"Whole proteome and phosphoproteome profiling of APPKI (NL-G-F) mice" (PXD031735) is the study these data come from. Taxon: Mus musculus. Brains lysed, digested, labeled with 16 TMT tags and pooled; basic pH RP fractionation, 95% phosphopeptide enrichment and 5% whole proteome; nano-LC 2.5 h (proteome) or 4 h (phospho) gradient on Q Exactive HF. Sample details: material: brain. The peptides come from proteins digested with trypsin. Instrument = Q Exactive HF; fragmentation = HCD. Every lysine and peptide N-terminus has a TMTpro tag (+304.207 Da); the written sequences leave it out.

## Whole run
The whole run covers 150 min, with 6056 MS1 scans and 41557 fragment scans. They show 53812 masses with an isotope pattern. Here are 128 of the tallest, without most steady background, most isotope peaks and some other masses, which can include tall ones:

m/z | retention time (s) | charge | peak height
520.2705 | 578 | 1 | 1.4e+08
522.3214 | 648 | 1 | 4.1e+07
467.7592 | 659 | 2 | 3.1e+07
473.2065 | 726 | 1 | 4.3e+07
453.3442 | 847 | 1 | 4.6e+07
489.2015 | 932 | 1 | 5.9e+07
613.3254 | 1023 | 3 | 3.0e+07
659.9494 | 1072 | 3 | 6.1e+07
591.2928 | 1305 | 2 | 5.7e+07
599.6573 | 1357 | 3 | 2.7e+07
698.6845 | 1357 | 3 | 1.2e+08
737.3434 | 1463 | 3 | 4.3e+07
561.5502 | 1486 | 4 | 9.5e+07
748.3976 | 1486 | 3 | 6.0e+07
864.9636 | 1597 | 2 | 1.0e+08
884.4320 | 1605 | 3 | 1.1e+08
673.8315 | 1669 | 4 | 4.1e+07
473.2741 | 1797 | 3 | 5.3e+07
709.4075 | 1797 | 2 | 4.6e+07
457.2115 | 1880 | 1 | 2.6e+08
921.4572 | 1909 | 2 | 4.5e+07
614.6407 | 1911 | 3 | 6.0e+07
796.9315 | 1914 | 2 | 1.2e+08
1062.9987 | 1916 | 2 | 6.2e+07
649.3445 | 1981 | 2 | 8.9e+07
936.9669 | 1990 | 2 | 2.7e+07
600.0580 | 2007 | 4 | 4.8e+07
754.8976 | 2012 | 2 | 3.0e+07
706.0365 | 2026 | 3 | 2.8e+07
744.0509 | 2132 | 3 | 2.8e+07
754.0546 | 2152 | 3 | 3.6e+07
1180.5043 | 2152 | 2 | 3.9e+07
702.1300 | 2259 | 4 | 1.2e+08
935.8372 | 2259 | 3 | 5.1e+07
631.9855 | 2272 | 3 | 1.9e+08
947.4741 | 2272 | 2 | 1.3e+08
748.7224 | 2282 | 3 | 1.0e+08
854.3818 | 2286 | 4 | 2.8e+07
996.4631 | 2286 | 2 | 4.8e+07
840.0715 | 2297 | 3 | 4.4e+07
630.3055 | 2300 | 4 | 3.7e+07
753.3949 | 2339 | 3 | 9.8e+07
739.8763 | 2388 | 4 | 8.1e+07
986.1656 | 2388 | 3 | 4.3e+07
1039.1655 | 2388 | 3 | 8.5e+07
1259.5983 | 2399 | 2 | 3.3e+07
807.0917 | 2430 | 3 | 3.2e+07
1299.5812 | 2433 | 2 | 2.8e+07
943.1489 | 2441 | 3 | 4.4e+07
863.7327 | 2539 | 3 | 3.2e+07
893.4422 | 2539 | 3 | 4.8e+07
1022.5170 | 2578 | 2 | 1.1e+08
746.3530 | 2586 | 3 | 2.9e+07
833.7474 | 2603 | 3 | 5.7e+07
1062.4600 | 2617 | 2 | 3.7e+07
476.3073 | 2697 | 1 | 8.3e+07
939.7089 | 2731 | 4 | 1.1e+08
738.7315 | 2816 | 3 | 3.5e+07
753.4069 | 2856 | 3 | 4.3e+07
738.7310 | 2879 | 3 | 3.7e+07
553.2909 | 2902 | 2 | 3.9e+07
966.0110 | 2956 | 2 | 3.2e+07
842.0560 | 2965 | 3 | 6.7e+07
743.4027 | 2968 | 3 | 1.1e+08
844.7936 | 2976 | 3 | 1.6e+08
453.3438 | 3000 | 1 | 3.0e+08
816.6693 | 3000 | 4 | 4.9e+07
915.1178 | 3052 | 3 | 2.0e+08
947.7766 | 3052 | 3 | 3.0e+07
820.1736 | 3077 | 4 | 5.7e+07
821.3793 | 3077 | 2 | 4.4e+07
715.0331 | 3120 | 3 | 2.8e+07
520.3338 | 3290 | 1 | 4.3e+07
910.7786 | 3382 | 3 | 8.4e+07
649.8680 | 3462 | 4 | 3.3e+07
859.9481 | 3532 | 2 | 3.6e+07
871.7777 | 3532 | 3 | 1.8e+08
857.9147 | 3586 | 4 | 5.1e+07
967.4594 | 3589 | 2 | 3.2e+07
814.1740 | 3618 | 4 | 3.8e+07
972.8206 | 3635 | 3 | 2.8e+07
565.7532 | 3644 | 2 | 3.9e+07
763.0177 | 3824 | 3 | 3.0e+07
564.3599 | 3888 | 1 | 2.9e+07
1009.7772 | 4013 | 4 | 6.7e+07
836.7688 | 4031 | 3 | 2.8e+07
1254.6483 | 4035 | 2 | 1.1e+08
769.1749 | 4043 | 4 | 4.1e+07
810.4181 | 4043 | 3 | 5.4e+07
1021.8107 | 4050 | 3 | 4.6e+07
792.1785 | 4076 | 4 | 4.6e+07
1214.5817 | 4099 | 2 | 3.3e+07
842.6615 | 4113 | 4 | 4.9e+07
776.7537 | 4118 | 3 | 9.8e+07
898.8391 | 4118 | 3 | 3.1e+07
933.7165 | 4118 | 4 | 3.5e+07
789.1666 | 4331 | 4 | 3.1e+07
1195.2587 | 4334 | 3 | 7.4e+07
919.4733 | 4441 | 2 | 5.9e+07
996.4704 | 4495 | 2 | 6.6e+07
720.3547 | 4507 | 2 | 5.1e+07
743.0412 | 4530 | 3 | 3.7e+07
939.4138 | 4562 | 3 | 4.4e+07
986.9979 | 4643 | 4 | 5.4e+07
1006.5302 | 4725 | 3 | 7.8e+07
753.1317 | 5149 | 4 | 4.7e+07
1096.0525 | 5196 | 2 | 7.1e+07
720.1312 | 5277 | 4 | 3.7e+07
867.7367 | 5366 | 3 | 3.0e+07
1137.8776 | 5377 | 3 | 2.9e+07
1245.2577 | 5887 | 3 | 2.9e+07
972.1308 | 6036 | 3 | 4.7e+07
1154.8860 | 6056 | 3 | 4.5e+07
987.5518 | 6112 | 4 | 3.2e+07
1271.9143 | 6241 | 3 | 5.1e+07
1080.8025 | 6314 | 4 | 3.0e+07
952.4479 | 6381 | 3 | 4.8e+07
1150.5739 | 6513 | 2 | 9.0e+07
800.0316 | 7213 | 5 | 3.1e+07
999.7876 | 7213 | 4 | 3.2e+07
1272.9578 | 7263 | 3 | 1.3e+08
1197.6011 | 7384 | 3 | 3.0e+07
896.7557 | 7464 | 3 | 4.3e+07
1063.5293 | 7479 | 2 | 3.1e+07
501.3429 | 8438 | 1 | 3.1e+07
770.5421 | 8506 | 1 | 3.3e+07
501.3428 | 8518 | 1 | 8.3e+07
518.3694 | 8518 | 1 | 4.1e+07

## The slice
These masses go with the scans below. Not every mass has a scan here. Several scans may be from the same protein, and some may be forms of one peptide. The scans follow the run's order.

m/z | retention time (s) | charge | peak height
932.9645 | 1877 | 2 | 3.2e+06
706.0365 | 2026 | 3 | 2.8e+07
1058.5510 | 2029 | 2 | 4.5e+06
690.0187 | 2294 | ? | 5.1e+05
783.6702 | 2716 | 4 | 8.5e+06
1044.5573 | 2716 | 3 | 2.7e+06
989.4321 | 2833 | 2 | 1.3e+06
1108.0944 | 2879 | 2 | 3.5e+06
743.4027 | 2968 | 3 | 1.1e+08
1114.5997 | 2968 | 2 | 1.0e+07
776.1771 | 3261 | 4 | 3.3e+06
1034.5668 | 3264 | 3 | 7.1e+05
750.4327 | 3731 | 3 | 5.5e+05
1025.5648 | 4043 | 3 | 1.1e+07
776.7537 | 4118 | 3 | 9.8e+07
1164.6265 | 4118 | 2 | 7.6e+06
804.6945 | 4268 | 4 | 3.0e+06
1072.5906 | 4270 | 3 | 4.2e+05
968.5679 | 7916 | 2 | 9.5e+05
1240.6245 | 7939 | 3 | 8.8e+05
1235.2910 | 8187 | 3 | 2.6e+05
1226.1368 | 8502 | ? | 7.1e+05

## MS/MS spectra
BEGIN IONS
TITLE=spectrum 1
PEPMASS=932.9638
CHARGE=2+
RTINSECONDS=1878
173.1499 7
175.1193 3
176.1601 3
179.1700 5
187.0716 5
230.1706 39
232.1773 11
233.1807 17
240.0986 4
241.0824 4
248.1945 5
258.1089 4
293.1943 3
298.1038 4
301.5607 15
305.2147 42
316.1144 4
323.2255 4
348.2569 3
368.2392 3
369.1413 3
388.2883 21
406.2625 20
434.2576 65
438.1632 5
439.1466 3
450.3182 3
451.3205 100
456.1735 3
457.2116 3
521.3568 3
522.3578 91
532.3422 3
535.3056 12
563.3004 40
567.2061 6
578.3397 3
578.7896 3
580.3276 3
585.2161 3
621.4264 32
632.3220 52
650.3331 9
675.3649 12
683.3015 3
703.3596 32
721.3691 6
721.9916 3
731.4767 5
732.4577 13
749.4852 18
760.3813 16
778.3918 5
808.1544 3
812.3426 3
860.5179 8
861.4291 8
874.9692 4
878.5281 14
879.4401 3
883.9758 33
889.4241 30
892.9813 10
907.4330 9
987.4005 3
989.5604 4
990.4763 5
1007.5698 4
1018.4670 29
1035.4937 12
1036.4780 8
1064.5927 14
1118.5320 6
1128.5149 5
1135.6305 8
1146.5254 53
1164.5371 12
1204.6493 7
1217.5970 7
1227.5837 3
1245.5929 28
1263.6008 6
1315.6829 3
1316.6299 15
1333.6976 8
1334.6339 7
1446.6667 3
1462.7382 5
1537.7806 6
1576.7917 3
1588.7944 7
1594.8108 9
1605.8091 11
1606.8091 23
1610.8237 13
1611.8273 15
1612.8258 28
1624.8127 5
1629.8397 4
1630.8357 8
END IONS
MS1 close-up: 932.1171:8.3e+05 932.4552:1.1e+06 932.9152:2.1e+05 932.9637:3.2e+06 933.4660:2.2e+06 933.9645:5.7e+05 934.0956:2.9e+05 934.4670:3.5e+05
Best candidate: EES[+79.9663]AGEEQVAK
Estimated probability: 99%
Annotated peaks: int(GE) 187.0716 | int(EQ-H2O) 240.0986 | int(EQ) 258.1089 | int(GEE-H2O) 298.1038 | whole tag 305.2147 | int(GEE) 316.1144 | a1 406.2625 | b1 434.2576 | y1 451.3205 | y2 522.3578 | a2 535.3056 | b2 563.3004 | y3 621.4264 | b3-H3PO4 632.3220 | b4-H3PO4 703.3596 | y4-H2O 731.4767 | y4-NH3 732.4577 | y4 749.4852 | b5-H3PO4 760.3813 | y5-H2O 860.5179 | y5 878.5281 | precursor-H3PO4++ 883.9758 | b6-H3PO4 889.4241 | b6 987.4005 | y6-H2O 989.5604 | y6 1007.5698 | b7-H3PO4 1018.4670 | y7 1064.5927 | y8 1135.6305 | b8-H3PO4 1146.5254 | y9-H3PO4 1204.6493 | b9-H3PO4 1245.5929 | b10-H3PO4 1316.6299 | y10-H3PO4 1333.6976

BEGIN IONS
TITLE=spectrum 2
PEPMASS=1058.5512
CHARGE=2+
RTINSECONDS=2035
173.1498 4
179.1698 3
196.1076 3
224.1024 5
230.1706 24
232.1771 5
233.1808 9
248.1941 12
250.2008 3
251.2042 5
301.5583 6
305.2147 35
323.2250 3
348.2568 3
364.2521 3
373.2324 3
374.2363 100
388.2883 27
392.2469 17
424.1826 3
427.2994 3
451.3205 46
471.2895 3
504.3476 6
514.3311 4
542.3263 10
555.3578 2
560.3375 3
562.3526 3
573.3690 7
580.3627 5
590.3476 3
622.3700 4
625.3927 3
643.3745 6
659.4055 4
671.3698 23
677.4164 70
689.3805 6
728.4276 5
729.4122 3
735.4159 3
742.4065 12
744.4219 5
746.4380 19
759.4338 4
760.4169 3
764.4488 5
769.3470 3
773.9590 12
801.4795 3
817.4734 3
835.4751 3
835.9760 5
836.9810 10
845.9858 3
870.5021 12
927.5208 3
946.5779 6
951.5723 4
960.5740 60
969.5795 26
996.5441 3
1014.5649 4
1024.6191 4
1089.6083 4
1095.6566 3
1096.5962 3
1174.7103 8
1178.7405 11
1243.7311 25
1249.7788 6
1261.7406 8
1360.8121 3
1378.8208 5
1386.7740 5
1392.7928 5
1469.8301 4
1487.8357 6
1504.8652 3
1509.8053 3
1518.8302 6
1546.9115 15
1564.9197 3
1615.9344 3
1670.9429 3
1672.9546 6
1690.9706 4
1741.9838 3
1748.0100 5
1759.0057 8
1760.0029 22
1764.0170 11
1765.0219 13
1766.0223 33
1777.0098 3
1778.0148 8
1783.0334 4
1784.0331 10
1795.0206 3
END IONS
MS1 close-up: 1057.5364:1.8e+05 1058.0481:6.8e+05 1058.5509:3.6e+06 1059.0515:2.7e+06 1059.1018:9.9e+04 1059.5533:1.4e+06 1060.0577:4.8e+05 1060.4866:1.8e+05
Best candidate: S[+79.9663]PAEAKS[+79.9663]PEK
Estimated probability: 99%
Annotated peaks: whole tag 305.2147 | y1 451.3205 | b2-H3PO4 471.2895 | b3-H3PO4 542.3263 | y2-H2O 562.3526 | y2 580.3627 | y6-H3PO4++ 625.3927 | y3-H2O 659.4055 | b4-H3PO4 671.3698 | y3 677.4164 | b5-H3PO4 742.4065 | y4-H3PO4 746.4380 | b4 769.3470 | y9-H3PO4++ 773.9590 | int(PAEAK) 801.4795 | b6-H3PO4 1174.7103 | y5-H3PO4 1178.7405 | y6-H3PO4 1249.7788 | y7-H3PO4 1378.8208 | y9-H3PO4 1546.9115

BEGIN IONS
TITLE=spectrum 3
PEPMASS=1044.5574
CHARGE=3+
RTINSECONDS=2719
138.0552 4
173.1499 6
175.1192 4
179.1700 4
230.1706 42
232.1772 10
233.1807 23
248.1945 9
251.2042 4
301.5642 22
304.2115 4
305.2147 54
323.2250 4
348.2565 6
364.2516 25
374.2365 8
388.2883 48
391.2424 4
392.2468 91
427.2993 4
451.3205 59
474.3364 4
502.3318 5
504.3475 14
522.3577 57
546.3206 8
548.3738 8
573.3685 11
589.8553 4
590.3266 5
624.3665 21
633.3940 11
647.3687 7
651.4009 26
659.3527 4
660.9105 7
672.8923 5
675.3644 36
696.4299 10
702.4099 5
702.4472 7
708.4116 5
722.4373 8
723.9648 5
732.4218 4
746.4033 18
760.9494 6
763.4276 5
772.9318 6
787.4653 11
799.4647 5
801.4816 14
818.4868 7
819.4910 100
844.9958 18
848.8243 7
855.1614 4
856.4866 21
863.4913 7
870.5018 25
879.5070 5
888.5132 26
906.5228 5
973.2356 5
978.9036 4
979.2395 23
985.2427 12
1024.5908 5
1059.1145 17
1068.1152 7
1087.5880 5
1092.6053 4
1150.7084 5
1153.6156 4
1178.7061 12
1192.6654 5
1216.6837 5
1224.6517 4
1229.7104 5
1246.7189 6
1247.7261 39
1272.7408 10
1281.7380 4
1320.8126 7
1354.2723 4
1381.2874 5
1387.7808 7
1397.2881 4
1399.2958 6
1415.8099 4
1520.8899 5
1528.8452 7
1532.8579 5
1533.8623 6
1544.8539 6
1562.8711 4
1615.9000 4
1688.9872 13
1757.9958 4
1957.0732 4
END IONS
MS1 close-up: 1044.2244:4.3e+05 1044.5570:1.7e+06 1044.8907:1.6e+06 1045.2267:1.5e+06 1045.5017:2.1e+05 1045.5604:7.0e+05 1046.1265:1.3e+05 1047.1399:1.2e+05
Best candidate: SPGEAKS[+79.9663]PAEAKS[+79.9663]PAEAK
Estimated probability: 99%
Annotated peaks: whole tag 305.2147 | a1 364.2516 | b1 392.2468 | y1 451.3205 | y2-H2O 504.3475 | y2 522.3577 | b3 546.3206 | b6++ 589.8553 | b7-H3PO4++ 624.3665 | y3-H2O 633.3940 | a4 647.3687 | y3 651.4009 | y7-H3PO4++ 660.9105 | b8-H3PO4++ 672.8923 | b4 675.3644 | y8-H3PO4++ 696.4299 | b9-H3PO4++ 708.4116 | y4 722.4373 | b5 746.4033 | y9-H3PO4++ 760.9494 | b10-H3PO4++ 772.9318 | int(PGEAK) 787.4653 | y5-H2O 801.4816 | y5 819.4910 | y11-H3PO4++ 844.9958 | y6-H3PO4 888.5132 | a6 1150.7084 | b6 1178.7061 | b7-H3PO4 1247.7261 | y7-H3PO4 1320.8126 | b9-H3PO4 1415.8099 | y9-H3PO4 1520.8899 | b10-H3PO4 1544.8539 | b11-H3PO4 1615.9000 | y11-H3PO4 1688.9872

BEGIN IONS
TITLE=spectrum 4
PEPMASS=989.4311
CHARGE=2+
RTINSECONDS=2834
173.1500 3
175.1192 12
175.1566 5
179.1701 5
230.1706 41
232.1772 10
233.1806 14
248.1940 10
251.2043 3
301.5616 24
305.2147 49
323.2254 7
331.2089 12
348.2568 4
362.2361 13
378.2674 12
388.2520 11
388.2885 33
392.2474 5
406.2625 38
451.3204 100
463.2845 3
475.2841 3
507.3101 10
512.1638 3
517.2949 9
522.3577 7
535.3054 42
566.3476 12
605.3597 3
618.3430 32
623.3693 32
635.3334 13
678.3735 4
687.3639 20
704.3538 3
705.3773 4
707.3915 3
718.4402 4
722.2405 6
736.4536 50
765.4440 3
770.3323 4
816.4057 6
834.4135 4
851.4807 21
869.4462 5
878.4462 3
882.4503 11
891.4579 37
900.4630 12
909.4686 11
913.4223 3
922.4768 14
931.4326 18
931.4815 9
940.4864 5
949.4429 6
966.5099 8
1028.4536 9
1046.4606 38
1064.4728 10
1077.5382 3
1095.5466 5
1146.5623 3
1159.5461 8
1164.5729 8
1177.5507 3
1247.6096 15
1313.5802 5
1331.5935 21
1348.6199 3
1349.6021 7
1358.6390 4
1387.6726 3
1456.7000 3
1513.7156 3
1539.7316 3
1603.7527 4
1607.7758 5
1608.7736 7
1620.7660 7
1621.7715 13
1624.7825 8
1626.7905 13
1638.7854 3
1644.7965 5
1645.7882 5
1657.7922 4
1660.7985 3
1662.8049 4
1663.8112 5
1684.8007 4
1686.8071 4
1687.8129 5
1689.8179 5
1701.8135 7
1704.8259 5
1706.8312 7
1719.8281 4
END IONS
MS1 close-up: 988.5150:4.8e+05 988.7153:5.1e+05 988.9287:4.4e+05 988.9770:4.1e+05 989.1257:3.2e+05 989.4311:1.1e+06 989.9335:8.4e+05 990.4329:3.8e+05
Best candidate: TET[+79.9663]S[+79.9663]EDDLGDK
Estimated probability: 99%
Annotated peaks: whole tag 305.2147 | a1 378.2674 | b1 406.2625 | y1 451.3204 | a2 507.3101 | b2-H2O 517.2949 | b2 535.3054 | y2 566.3476 | y3-H2O 605.3597 | b3-H3PO4 618.3430 | y3 623.3693 | y4-H2O 718.4402 | y4 736.4536 | y5 851.4807 | y6 966.5099 | y7-H2O 1077.5382 | y7 1095.5466 | y8-H3PO4 1164.5729

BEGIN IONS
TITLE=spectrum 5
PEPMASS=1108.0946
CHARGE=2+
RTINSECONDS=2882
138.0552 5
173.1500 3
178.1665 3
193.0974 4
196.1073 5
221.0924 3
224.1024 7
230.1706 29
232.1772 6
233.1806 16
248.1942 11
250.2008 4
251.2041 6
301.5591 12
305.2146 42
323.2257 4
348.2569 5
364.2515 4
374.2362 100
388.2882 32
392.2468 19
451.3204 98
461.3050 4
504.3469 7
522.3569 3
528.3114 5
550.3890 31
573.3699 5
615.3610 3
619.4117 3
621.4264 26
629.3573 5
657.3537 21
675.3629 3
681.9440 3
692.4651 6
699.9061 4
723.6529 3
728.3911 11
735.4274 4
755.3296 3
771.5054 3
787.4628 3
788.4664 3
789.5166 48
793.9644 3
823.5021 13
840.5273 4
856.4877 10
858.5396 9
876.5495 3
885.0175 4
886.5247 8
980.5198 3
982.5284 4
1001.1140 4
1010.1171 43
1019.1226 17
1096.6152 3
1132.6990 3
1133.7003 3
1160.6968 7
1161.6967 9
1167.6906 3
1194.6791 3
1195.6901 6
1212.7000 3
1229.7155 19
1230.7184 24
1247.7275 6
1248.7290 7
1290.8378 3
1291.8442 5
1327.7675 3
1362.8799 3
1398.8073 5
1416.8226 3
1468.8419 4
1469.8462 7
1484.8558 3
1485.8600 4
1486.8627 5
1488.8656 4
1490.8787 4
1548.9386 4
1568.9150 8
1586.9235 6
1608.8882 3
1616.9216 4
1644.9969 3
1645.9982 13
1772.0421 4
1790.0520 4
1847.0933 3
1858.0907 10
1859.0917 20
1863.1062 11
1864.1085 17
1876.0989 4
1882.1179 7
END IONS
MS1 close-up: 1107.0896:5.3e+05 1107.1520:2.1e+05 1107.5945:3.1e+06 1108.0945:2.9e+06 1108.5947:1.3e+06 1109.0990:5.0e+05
Best candidate: S[+79.9663]PGEAKS[+79.9663]PAAVK isolated at M+1
Estimated probability: 99%
Annotated peaks: whole tag 305.2146 | y1 451.3204 | b3-H3PO4 528.3114 | y2 550.3890 | y3 621.4264 | b4-H3PO4 657.3537 | y4 692.4651 | b5-H3PO4 728.3911 | b4 755.3296 | int(PGEAK) 787.4628 | int(PGEAK) 13C 788.4664 | y5 789.5166 | y6-H3PO4 858.5396 | b6-H3PO4 1160.6968 | b6-H3PO4 13C 1161.6967 | y7-H3PO4 1290.8378 | y7-H3PO4 13C 1291.8442 | y11-H3PO4 1644.9969 | y11-H3PO4 13C 1645.9982

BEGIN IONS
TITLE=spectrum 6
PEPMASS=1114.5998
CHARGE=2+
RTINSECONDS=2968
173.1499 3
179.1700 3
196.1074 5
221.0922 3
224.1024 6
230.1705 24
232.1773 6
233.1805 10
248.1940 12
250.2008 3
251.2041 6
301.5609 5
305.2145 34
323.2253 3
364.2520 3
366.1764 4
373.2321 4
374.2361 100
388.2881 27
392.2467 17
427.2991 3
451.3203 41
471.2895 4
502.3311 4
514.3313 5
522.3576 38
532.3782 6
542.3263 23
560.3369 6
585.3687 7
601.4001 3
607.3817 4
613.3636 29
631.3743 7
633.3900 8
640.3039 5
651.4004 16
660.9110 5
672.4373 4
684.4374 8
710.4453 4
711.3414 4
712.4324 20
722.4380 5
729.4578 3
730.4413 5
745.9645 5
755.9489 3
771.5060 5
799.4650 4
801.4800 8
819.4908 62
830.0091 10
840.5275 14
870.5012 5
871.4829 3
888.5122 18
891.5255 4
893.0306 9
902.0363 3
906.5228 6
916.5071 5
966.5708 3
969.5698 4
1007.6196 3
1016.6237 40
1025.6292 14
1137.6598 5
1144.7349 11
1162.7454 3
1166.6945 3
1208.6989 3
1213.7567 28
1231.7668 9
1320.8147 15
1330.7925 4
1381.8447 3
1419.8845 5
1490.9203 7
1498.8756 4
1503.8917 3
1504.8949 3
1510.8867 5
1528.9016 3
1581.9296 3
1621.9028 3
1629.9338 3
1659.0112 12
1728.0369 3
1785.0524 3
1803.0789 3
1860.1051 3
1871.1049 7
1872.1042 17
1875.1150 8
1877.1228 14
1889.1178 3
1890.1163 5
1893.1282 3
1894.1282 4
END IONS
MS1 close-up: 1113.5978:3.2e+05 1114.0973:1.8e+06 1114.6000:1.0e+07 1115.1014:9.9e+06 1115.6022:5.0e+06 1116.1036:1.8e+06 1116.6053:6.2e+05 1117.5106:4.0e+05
Best candidate: S[+79.9663]PAAVKS[+79.9663]PAEAK
Estimated probability: 99%
Annotated peaks: whole tag 305.2145 | y1 451.3203 | b2-H3PO4 471.2895 | y2 522.3576 | b3-H3PO4 542.3263 | b4-H3PO4 613.3636 | y3-H2O 633.3900 | b3 640.3039 | y3 651.4004 | y7-H3PO4++ 660.9110 | y8-H3PO4++ 710.4453 | b4 711.3414 | b5-H3PO4 712.4324 | y4 722.4380 | y9-H3PO4++ 745.9645 | int(PAAVK) 771.5060 | y5-H2O 801.4800 | y5 819.4908 | y11-H3PO4++ 830.0091 | y6-H3PO4 888.5122 | b6-H3PO4 1144.7349 | y7-H3PO4 1320.8147 | y8-H3PO4 1419.8845 | y9-H3PO4 1490.9203 | y11-H3PO4 1659.0112

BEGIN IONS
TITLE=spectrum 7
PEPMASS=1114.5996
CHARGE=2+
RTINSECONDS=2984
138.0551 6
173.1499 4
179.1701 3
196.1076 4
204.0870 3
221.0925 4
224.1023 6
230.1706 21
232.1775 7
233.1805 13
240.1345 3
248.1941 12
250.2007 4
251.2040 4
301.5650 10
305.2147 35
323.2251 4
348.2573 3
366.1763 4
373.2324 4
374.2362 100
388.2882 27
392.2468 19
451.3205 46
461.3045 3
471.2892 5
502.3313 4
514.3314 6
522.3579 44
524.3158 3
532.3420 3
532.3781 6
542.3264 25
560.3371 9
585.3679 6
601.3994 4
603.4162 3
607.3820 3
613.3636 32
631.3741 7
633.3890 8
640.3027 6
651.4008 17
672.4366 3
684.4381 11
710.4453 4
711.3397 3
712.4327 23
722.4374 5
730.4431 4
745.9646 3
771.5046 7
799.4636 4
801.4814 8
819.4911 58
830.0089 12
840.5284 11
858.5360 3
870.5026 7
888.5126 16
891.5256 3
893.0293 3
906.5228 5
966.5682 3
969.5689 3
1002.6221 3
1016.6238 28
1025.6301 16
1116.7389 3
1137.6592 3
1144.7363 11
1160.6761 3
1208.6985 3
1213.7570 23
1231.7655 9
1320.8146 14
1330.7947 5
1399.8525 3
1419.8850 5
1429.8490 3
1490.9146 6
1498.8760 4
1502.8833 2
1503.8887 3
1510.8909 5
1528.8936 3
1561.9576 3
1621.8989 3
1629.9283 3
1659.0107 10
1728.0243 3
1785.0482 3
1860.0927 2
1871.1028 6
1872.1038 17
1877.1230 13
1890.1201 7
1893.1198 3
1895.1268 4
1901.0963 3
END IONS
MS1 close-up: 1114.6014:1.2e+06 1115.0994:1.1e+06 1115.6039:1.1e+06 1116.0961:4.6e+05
Same precursor as scan 6 and at about the same time. Shared peaks include scan 6's b3, b4, y1, y2, y3, y4 and y5.
Best candidate: S[+79.9663]PAAVKS[+79.9663]PAEAK
Estimated probability: 99%
Annotated peaks: int(PAA) 240.1345 | whole tag 305.2147 | y1 451.3205 | b2-H3PO4 471.2892 | y2 522.3579 | b3-H3PO4 542.3264 | int(AVK) 603.4162 | b4-H3PO4 613.3636 | y3-H2O 633.3890 | b3 640.3027 | y3 651.4008 | y8-H3PO4++ 710.4453 | b4 711.3397 | b5-H3PO4 712.4327 | y4 722.4374 | y9-H3PO4++ 745.9646 | int(PAAVK) 771.5046 | y5-H2O 801.4814 | y5 819.4911 | y11-H3PO4++ 830.0089 | y6-H3PO4 888.5126 | b6-H3PO4 1144.7363 | y7-H3PO4 1320.8146 | y8-H3PO4 1419.8850 | y9-H3PO4 1490.9146 | y10-H3PO4 1561.9576 | y11-H3PO4 1659.0107

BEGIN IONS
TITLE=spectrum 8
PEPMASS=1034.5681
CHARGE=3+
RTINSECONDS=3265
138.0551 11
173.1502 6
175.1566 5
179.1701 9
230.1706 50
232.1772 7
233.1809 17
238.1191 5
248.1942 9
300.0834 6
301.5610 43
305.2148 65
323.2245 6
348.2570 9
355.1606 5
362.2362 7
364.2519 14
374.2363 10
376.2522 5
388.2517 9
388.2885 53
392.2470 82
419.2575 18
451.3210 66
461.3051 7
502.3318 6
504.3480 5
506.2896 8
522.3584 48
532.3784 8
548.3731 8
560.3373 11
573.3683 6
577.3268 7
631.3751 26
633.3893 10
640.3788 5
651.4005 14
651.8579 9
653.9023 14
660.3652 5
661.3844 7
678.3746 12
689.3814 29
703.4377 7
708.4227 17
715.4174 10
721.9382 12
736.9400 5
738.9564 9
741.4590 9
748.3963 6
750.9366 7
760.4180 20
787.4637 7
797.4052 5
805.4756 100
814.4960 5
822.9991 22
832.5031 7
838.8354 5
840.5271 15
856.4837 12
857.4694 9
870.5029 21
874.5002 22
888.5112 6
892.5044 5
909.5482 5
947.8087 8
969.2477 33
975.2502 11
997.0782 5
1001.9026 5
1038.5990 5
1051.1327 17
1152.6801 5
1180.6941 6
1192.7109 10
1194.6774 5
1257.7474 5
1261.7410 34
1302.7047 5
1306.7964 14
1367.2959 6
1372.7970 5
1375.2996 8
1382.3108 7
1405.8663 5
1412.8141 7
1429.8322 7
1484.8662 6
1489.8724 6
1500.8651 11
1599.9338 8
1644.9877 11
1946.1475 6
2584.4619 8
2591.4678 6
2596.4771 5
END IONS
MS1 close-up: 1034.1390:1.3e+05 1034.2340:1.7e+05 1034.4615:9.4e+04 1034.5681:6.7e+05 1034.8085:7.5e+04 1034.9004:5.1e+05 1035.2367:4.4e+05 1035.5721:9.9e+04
Best candidate: SPAEAKS[+79.9663]PAAVKS[+79.9663]PGEAK
Estimated probability: 99%
Annotated peaks: whole tag 305.2148 | int(PGEA) 355.1606 | a1 364.2519 | b1 392.2470 | y1 451.3210 | a2 461.3051 | y2-H2O 504.3480 | y2 522.3584 | int(VK) 532.3784 | b3 560.3373 | b7-H3PO4++ 631.3751 | y3-H2O 633.3893 | y3 651.4005 | y7-H3PO4++ 653.9023 | a4 661.3844 | b4 689.3814 | y8-H3PO4++ 703.4377 | y4 708.4227 | b9-H3PO4++ 715.4174 | y9-H3PO4++ 738.9564 | b10-H3PO4++ 750.9366 | b5 760.4180 | y5-H2O 787.4637 | y5 805.4756 | y11-H3PO4++ 822.9991 | y6-H3PO4 874.5002 | precursor-H3PO4+++ 1001.9026 | b6 1192.7109 | b7-H3PO4 1261.7410 | y7-H3PO4 1306.7964 | y8-H3PO4 1405.8663 | b9-H3PO4 1429.8322 | b10-H3PO4 1500.8651 | b11-H3PO4 1599.9338 | y11-H3PO4 1644.9877

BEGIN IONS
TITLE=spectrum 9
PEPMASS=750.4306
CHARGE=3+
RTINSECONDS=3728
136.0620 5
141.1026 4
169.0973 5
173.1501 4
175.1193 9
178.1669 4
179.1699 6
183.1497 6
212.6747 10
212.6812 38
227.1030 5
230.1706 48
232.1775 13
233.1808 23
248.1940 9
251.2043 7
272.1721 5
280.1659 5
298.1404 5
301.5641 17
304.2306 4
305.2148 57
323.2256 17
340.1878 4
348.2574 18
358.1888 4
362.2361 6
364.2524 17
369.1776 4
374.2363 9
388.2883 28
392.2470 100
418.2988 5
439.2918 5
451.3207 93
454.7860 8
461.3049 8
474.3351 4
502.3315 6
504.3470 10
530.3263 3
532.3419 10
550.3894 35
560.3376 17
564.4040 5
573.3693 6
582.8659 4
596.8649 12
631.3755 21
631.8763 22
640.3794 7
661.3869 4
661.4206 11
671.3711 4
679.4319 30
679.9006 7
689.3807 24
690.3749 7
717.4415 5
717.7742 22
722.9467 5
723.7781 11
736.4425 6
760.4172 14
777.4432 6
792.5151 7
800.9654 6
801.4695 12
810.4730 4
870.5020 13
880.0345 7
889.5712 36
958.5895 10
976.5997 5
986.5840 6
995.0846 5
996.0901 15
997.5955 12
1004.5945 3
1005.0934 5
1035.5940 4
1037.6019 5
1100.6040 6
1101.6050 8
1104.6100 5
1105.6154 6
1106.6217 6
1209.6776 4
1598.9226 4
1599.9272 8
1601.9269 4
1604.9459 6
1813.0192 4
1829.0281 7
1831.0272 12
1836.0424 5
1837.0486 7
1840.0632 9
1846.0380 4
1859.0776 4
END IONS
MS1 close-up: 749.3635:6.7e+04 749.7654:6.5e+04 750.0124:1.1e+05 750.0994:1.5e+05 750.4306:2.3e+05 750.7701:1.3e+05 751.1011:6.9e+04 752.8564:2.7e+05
Best candidate: SPAEAKS[+79.9663]PIEVK isolated at M+1
Estimated probability: 99%
Annotated peaks: int(PAE) 298.1404 | whole tag 305.2148 | int(PIE) 340.1878 | a1 364.2524 | int(PAEA) 369.1776 | b1 392.2470 | y1 451.3207 | a2 461.3049 | a3 532.3419 | y2 550.3894 | b3 560.3376 | b6++ 596.8649 | b7-H3PO4++ 631.3755 | b7-H3PO4++ 13C 631.8763 | a4 661.3869 | y3-H2O 661.4206 | b4-H2O 671.3711 | y3 679.4319 | b8-H3PO4++ 679.9006 | b4 689.3807 | precursor-H3PO4+++ 717.4415 | precursor-H3PO4+++ 13C 717.7742 | b9-H3PO4++ 736.4425 | b5 760.4172 | y4 792.5151 | b10-H3PO4++ 800.9654 | b10-H3PO4++ 13C 801.4695 | y11-H3PO4++ 880.0345 | y5 889.5712 | y6-H3PO4 958.5895

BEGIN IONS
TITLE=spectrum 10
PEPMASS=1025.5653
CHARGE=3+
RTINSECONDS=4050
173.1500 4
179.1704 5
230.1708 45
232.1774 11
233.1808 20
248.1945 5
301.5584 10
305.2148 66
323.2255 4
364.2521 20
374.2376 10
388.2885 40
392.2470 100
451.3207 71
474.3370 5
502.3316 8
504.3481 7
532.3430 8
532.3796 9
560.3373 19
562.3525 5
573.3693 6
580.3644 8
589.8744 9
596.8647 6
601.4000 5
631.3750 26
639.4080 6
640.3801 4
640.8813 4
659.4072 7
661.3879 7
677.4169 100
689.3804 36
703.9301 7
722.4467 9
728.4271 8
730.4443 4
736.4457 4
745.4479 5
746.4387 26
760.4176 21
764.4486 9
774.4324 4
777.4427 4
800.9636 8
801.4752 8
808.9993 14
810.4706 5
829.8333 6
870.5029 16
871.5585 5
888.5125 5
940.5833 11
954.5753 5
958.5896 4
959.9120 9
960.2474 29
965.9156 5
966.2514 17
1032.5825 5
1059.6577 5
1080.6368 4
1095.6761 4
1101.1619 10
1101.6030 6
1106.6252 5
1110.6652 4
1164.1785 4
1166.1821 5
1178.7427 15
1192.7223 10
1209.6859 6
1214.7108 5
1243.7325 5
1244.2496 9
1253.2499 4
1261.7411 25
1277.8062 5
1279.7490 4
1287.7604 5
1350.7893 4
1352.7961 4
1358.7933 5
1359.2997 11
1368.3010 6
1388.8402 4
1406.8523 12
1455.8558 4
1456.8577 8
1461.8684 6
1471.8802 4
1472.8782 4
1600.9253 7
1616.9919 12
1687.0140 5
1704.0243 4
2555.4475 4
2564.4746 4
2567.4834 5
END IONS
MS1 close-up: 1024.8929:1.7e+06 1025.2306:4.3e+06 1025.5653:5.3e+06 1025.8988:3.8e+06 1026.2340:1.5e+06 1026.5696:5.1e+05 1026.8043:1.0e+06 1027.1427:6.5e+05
Best candidate: SPAEAKS[+79.9663]PIEVKS[+79.9663]PEK isolated at M+1
Estimated probability: 99%
Annotated peaks: whole tag 305.2148 | a1 364.2521 | b1 392.2470 | y1 451.3207 | int(AK) 504.3481 | a3 532.3430 | int(VK) 532.3796 | b3 560.3373 | y2-H2O 562.3525 | y2 580.3644 | y5-H3PO4++ 589.8744 | b6++ 596.8647 | b7-H3PO4++ 631.3750 | y6-H3PO4++ 639.4080 | y3-H2O 659.4072 | a4 661.3879 | y3 677.4169 | b4 689.3804 | y7-H3PO4++ 703.9301 | b9-H3PO4++ 736.4457 | y4-H3PO4 746.4387 | b5 760.4176 | b10-H3PO4++ 800.9636 | int(PAEAK) 801.4752 | y9-H3PO4++ 808.9993 | int(PIEVK) 871.5585 | b12-H2O++ 1106.6252 | y5-H3PO4 1178.7427 | b6 1192.7223 | b7-H3PO4 1261.7411 | y6-H3PO4 1277.8062 | b8-H3PO4 1358.7933 | y7-H3PO4 1406.8523 | b9-H3PO4 1471.8802 | b9-H3PO4 13C 1472.8782 | b10-H3PO4 1600.9253 | y9-H3PO4 1616.9919

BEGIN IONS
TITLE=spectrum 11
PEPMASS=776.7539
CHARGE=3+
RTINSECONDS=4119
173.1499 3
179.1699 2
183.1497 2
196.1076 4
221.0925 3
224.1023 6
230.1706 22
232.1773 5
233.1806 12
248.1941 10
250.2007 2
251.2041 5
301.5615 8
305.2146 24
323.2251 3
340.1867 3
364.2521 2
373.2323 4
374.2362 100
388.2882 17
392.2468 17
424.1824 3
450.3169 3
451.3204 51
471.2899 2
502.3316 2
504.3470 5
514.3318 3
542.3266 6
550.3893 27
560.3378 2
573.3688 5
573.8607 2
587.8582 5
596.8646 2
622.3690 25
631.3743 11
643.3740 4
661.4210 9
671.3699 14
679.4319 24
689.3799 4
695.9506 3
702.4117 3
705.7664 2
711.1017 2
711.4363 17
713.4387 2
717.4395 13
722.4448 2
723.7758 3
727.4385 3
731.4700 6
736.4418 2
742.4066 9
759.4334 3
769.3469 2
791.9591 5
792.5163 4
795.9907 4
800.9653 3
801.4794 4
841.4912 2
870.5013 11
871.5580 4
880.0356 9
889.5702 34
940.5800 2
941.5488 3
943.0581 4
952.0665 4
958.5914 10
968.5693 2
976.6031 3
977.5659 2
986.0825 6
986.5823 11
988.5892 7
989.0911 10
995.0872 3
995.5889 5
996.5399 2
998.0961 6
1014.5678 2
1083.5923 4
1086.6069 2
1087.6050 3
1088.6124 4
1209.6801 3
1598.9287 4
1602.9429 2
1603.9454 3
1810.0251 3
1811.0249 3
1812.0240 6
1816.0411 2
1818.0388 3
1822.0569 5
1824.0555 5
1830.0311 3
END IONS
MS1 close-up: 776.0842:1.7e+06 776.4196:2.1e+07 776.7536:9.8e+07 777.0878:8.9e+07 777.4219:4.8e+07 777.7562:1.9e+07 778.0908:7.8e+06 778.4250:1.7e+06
Best candidate: S[+79.9663]PAEAKS[+79.9663]PIEVK
Estimated probability: 99%
Annotated peaks: whole tag 305.2146 | int(PIE) 340.1867 | y1 451.3204 | b2-H3PO4 471.2899 | b3-H3PO4 542.3266 | y2 550.3893 | b6-H3PO4++ 587.8582 | y3-H2O 661.4210 | b4-H3PO4 671.3699 | y3 679.4319 | y7-H3PO4++ 695.9506 | y8-H3PO4++ 731.4700 | b5-H3PO4 742.4066 | b4 769.3469 | y4 792.5163 | y9-H3PO4++ 795.9907 | int(PAEAK) 801.4794 | y5-H2O 871.5580 | y11-H3PO4++ 880.0356 | y5 889.5702 | y6-H3PO4 958.5914

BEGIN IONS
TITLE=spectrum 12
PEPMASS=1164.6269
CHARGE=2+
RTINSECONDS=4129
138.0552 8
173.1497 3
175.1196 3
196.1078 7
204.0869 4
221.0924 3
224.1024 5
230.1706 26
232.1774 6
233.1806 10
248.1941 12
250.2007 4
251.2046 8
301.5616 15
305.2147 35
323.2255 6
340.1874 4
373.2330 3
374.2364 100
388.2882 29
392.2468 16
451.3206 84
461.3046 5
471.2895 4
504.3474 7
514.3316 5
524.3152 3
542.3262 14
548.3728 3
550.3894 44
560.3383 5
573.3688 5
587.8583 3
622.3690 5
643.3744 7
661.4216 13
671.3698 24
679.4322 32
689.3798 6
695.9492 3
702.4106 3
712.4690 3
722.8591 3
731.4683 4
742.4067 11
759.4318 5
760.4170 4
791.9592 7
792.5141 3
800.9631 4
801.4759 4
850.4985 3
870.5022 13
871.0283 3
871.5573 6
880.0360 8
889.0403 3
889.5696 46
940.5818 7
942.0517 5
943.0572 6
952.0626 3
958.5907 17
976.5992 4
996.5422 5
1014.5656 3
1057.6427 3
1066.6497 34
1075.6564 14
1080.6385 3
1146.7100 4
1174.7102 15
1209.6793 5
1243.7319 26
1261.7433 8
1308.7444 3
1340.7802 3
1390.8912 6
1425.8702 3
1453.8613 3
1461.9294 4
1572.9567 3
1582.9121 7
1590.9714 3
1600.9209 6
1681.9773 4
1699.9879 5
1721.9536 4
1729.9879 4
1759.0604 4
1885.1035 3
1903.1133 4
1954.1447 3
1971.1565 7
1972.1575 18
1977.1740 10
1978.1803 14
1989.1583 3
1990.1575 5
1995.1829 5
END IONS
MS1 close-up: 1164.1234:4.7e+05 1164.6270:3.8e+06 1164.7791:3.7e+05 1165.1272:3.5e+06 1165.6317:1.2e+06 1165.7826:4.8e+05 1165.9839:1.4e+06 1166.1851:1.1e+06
Same neutral mass as scan 11, in a different charge state and at about the same time. Recurring here: scan 11's y1, y2, y3, y4 and y5.
Best candidate: S[+79.9663]PAEAKS[+79.9663]PIEVK
Estimated probability: 99%
Annotated peaks: whole tag 305.2147 | int(PIE) 340.1874 | y1 451.3206 | b2-H3PO4 471.2895 | b3-H3PO4 542.3262 | y2 550.3894 | b6-H3PO4++ 587.8583 | y3-H2O 661.4216 | b4-H3PO4 671.3698 | y3 679.4322 | y7-H3PO4++ 695.9492 | y8-H3PO4++ 731.4683 | b5-H3PO4 742.4067 | y4 792.5141 | int(PAEAK) 801.4759 | y5-H2O 871.5573 | y11-H3PO4++ 880.0360 | y5 889.5696 | y6-H3PO4 958.5907 | b6-H3PO4 1174.7102 | y7-H3PO4 1390.8912 | y8-H3PO4 1461.9294 | y9-H3PO4 1590.9714 | y11-H3PO4 1759.0604

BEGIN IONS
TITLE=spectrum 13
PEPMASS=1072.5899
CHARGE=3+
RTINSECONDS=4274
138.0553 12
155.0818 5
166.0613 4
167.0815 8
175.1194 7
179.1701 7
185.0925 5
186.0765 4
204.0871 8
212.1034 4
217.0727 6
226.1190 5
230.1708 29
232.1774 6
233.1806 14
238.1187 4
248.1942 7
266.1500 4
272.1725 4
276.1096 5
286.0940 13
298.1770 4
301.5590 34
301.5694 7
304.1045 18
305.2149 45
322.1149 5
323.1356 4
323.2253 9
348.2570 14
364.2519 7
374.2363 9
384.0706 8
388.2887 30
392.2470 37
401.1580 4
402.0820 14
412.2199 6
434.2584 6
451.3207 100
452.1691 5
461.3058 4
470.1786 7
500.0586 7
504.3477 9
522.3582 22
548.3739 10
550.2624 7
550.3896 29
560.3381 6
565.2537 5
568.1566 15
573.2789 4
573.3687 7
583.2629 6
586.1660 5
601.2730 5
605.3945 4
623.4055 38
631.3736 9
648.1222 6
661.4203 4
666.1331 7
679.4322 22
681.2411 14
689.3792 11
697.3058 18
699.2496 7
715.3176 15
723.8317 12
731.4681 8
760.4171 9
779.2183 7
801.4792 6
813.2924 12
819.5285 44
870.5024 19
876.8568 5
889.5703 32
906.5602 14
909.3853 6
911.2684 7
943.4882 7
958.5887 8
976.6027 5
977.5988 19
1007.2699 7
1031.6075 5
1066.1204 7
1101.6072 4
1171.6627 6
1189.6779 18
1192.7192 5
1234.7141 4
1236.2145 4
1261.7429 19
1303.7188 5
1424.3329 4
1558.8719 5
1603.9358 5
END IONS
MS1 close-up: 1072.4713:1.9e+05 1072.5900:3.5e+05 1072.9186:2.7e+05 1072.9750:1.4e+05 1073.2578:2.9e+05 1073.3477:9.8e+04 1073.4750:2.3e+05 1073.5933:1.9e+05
Compared with scan 11, the neutral mass is about 887.51 Da heavier. Shared peaks include that scan's y1, y2, y3 and y5.
Best candidate: SPAEAKS[+79.9663]PAEAKS[+79.9663]PIEVK
Estimated probability: 99%
Annotated peaks: whole tag 305.2149 | a1 364.2519 | b1 392.2470 | y1 451.3207 | a2 461.3058 | y2 550.3896 | b3 560.3381 | b7-H3PO4++ 631.3736 | y3-H2O 661.4203 | y3 679.4322 | b4 689.3792 | y8-H3PO4++ 731.4681 | b5 760.4171 | int(PAEAK) 801.4792 | y5 889.5703 | y6-H3PO4 958.5887 | b12-H3PO4++ 1031.6075 | b6 1192.7192 | b7-H3PO4 1261.7429 | b10-H3PO4 1558.8719

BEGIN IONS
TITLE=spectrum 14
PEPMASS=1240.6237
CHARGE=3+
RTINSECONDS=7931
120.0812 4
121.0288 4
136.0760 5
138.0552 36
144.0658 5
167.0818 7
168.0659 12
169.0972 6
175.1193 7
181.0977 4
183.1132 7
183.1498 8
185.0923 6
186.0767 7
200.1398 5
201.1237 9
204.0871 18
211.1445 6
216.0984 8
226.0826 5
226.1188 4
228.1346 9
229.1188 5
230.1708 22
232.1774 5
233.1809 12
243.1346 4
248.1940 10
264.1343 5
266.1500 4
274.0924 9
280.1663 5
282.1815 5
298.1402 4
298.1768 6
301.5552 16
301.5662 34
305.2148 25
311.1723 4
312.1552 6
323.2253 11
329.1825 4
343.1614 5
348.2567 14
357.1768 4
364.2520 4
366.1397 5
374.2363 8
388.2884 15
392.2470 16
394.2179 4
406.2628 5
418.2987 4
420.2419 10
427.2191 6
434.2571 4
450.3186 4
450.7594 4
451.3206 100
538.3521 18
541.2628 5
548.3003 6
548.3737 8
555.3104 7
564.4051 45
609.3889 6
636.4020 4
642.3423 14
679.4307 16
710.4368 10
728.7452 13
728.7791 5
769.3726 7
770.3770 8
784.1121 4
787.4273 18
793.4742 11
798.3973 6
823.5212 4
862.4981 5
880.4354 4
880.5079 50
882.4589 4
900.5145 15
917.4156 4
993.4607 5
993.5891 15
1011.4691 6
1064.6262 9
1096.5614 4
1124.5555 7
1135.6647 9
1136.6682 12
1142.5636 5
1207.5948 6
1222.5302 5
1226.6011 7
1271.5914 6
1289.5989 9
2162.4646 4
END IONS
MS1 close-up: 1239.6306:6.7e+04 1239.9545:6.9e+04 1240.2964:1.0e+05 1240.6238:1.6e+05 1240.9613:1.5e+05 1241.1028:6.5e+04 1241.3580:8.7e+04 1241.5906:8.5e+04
Best candidate: SYSSSS[+79.9663]GSLM[+15.9949]PSLENLDLSQVAAISNDLK isolated at M+2
Estimated probability: 30%
Other candidates: SYSSS[+79.9663]SGSLM[+15.9949]PSLENLDLSQVAAISNDLK isolated at M+2 25%; SYSS[+79.9663]SSGSLM[+15.9949]PSLENLDLSQVAAISNDLK isolated at M+2 25%; SYSSSSGS[+79.9663]LM[+15.9949]PSLENLDLSQVAAISNDLK isolated at M+2 5%
The peaks do not settle the modification site.
Annotated peaks (first sequence): Y immonium 136.0760 | int(PSL-H2O) 280.1663 | int(PSL) 298.1768 | whole tag 305.2148 | int(LSQ-H2O) 311.1723 | int(LSQ) 329.1825 | int(NLD) 343.1614 | int(LEN) 357.1768 | a1 364.2520 | b1 392.2470 | int(PSLE) 427.2191 | y1 451.3206 | int(PSLEN) 541.2628 | b2 555.3104 | y2 564.4051 | b3 642.3423 | y3 679.4307 | y4 793.4742 | b5-H2O 798.3973 | y5-H2O 862.4981 | y5 880.5079 | y6 993.5891 | y7 1064.6262 | y8 1135.6647 | y8 13C 1136.6682 | b9-H3PO4 1142.5636 | b9-H2O 1222.5302 | b10-H3PO4 1289.5989

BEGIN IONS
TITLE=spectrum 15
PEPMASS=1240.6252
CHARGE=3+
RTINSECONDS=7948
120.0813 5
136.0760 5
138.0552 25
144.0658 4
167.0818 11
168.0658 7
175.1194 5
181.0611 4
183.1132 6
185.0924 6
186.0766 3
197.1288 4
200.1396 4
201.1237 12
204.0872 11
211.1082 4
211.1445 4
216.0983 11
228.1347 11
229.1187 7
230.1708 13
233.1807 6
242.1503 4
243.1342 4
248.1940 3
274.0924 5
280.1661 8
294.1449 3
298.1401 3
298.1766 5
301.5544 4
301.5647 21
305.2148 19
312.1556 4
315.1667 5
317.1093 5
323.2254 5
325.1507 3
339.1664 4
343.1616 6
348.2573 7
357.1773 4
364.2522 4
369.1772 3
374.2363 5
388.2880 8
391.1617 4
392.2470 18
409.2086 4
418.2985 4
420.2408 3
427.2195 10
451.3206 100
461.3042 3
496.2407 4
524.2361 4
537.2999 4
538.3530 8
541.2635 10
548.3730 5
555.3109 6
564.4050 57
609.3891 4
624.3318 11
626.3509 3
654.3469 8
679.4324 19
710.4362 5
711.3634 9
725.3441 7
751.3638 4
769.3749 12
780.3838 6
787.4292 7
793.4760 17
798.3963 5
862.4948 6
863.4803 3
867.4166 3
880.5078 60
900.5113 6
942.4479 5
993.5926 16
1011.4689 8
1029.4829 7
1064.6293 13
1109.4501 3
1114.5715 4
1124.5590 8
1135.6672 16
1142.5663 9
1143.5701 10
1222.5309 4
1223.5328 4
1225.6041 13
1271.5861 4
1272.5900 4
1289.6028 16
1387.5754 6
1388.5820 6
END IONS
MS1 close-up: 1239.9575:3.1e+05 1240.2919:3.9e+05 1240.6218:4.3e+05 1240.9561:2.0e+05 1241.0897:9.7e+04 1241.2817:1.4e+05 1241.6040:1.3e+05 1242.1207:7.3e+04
Best candidate: SYS[+79.9663]SSSGSLM[+15.9949]PSLENLDLSQVAAISNDLK isolated at M+2
Estimated probability: 40%
Other candidates: SYSS[+79.9663]SSGSLM[+15.9949]PSLENLDLSQVAAISNDLK isolated at M+2 20%; SYSSSS[+79.9663]GSLM[+15.9949]PSLENLDLSQVAAISNDLK isolated at M+2 15%; SYSSS[+79.9663]SGSLM[+15.9949]PSLENLDLSQVAAISNDLK isolated at M+2 15%
The peaks do not settle the modification site.
Annotated peaks (first sequence): Y immonium 136.0760 | int(PS-H2O) 167.0818 | int(SL-H2O) 183.1132 | int(PS) 185.0924 | int(NL-CO) 200.1396 | int(SL) 201.1237 | int(SQ) 216.0983 | int(NL) 228.1347 | int(LD) 229.1187 | int(VAA) 242.1503 | int(LE) 243.1342 | int(PSL-H2O) 280.1661 | int(PSL) 298.1766 | whole tag 305.2148 | int(SQV) 315.1667 | int(SND) 317.1093 | int(LEN-H2O) 339.1664 | int(NLD) 343.1616 | int(LEN) 357.1773 | a1 364.2522 | b1 392.2470 | int(PSLE) 427.2195 | y1 451.3206 | b2-H2O 537.2999 | int(PSLEN) 541.2635 | b2 555.3109 | y2 564.4050 | b3-H3PO4 624.3318 | int(PSLENL) 654.3469 | y3 679.4324 | b4-H3PO4 711.3634 | y4 793.4760 | b5-H3PO4 798.3963 | y5-H2O 862.4948 | y5-NH3 863.4803 | y5 880.5078 | b7-H3PO4 942.4479 | y6 993.5926 | b8-H3PO4 1029.4829 | y7 1064.6293 | b8-H2O 1109.4501 | y8 1135.6672 | b9-H3PO4 1142.5663 | b9-H3PO4 13C 1143.5701 | b9-H2O 1222.5309 | b9-H2O 13C 1223.5328 | b10-H3PO4 1289.6028 | b10 1387.5754 | b10 13C 1388.5820

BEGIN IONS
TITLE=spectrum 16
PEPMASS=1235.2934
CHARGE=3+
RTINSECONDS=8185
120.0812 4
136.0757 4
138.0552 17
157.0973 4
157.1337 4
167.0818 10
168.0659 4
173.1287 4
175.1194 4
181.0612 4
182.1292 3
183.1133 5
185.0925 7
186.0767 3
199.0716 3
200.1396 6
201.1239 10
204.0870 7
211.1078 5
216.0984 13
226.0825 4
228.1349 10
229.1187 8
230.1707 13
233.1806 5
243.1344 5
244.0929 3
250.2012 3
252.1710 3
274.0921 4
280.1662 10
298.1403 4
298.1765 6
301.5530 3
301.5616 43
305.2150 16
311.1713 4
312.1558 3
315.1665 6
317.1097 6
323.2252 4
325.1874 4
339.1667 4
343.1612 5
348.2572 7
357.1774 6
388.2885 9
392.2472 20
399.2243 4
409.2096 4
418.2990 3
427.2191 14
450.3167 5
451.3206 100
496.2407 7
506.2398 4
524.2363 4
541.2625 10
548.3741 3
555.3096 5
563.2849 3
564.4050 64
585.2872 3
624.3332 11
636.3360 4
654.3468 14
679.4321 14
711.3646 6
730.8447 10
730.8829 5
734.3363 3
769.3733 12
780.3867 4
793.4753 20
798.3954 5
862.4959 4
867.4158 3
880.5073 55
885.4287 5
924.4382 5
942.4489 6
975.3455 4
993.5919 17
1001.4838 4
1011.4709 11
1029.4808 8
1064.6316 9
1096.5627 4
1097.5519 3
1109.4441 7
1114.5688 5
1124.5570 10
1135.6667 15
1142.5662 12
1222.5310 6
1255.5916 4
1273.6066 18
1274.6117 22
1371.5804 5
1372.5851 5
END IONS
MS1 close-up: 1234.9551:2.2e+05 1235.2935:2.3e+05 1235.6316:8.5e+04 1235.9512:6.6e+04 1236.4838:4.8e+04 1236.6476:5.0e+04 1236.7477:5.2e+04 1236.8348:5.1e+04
Best candidate: SYS[+79.9663]SSSGSLMPSLENLDLSQVAAISNDLK isolated at M+2
Estimated probability: 35%
Other candidates: SYSS[+79.9663]SSGSLMPSLENLDLSQVAAISNDLK isolated at M+2 25%; SYSSS[+79.9663]SGSLMPSLENLDLSQVAAISNDLK isolated at M+2 20%; SYSSSS[+79.9663]GSLMPSLENLDLSQVAAISNDLK isolated at M+2 15%
The peaks do not settle the modification site.
Annotated peaks (first sequence): Y immonium 136.0757 | int(PS-CO) 157.0973 | int(PS-H2O) 167.0818 | int(SL-CO) 173.1287 | int(SL-H2O) 183.1133 | int(PS) 185.0925 | int(NL-CO) 200.1396 | int(SL) 201.1239 | int(SQ) 216.0984 | int(EN-H2O) 226.0825 | int(NL) 228.1349 | int(LD) 229.1187 | int(LE) 243.1344 | int(EN) 244.0929 | int(PSL-H2O) 280.1662 | int(PSL) 298.1765 | whole tag 305.2150 | int(SQV) 315.1665 | int(SND) 317.1097 | int(LEN-H2O) 339.1667 | int(NLD) 343.1612 | int(LEN) 357.1774 | b1 392.2472 | int(PSLE) 427.2191 | y1 451.3206 | int(PSLEN) 541.2625 | b2 555.3096 | y2 564.4050 | b3-H3PO4 624.3332 | int(PSLENL) 654.3468 | y3 679.4321 | b4-H3PO4 711.3646 | y4 793.4753 | b5-H3PO4 798.3954 | y5-H2O 862.4959 | y5 880.5073 | b6-H3PO4 885.4287 | b7-H3PO4 942.4489 | y6 993.5919 | b8-H3PO4 1029.4808 | y7 1064.6316 | b8-H2O 1109.4441 | y8 1135.6667 | b9-H3PO4 1142.5662 | b9-H2O 1222.5310 | b10-H3PO4 1273.6066 | b10-H3PO4 13C 1274.6117 | b10 1371.5804 | b10 13C 1372.5851

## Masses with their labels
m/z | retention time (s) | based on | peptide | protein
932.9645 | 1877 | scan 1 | EES[+79.9663]AGEEQVAK | Nefl
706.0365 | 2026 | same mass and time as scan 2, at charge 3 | S[+79.9663]PAEAKS[+79.9663]PEK | Nefh
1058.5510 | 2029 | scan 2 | S[+79.9663]PAEAKS[+79.9663]PEK | Nefh
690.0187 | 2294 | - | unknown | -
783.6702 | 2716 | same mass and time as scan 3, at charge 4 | SPGEAKS[+79.9663]PAEAKS[+79.9663]PAEAK | Nefh
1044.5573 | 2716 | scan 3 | SPGEAKS[+79.9663]PAEAKS[+79.9663]PAEAK | Nefh
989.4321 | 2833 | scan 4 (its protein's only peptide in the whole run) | TET[+79.9663]S[+79.9663]EDDLGDK | Reep2 (rests on one peptide)
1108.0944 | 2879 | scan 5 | S[+79.9663]PGEAKS[+79.9663]PAAVK isolated at M+1 | Nefh
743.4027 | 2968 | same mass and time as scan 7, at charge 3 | S[+79.9663]PAAVKS[+79.9663]PAEAK | Nefh
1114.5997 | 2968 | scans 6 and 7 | S[+79.9663]PAAVKS[+79.9663]PAEAK | Nefh
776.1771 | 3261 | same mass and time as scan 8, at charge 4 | SPAEAKS[+79.9663]PAAVKS[+79.9663]PGEAK | Nefh
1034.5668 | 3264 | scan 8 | SPAEAKS[+79.9663]PAAVKS[+79.9663]PGEAK | Nefh
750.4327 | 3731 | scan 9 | SPAEAKS[+79.9663]PIEVK isolated at M+1 | Nefh
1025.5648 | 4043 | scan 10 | SPAEAKS[+79.9663]PIEVKS[+79.9663]PEK isolated at M+1 | Nefh
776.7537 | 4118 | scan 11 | S[+79.9663]PAEAKS[+79.9663]PIEVK | Nefh
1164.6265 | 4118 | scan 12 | S[+79.9663]PAEAKS[+79.9663]PIEVK | Nefh
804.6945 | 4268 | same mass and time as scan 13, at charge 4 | SPAEAKS[+79.9663]PAEAKS[+79.9663]PIEVK | Nefh
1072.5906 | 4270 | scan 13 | SPAEAKS[+79.9663]PAEAKS[+79.9663]PIEVK | Nefh
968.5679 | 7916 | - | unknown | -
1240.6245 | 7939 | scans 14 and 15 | SYS[+79.9663]SSSGSLM[+15.9949]PSLENLDLSQVAAISNDLK isolated at M+2 (site uncertain) | Nefl
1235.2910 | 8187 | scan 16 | SYS[+79.9663]SSSGSLMPSLENLDLSQVAAISNDLK isolated at M+2 (site uncertain) | Nefl
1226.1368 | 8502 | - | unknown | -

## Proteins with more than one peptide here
- Scans 1, 14, 15 and 16: 2 peptides of Neurofilament light polypeptide (Nefl, P08551). These scans cover residues 56-84 and 530-540 of its 543 residues.
- Scans 2, 3, 5, 6, 7, 8, 9, 10, 11, 12 and 13: 8 peptides of Neurofilament heavy polypeptide (Nefh, P19246). These scans cover residues 715-772 and 783-792 of its 1090 residues.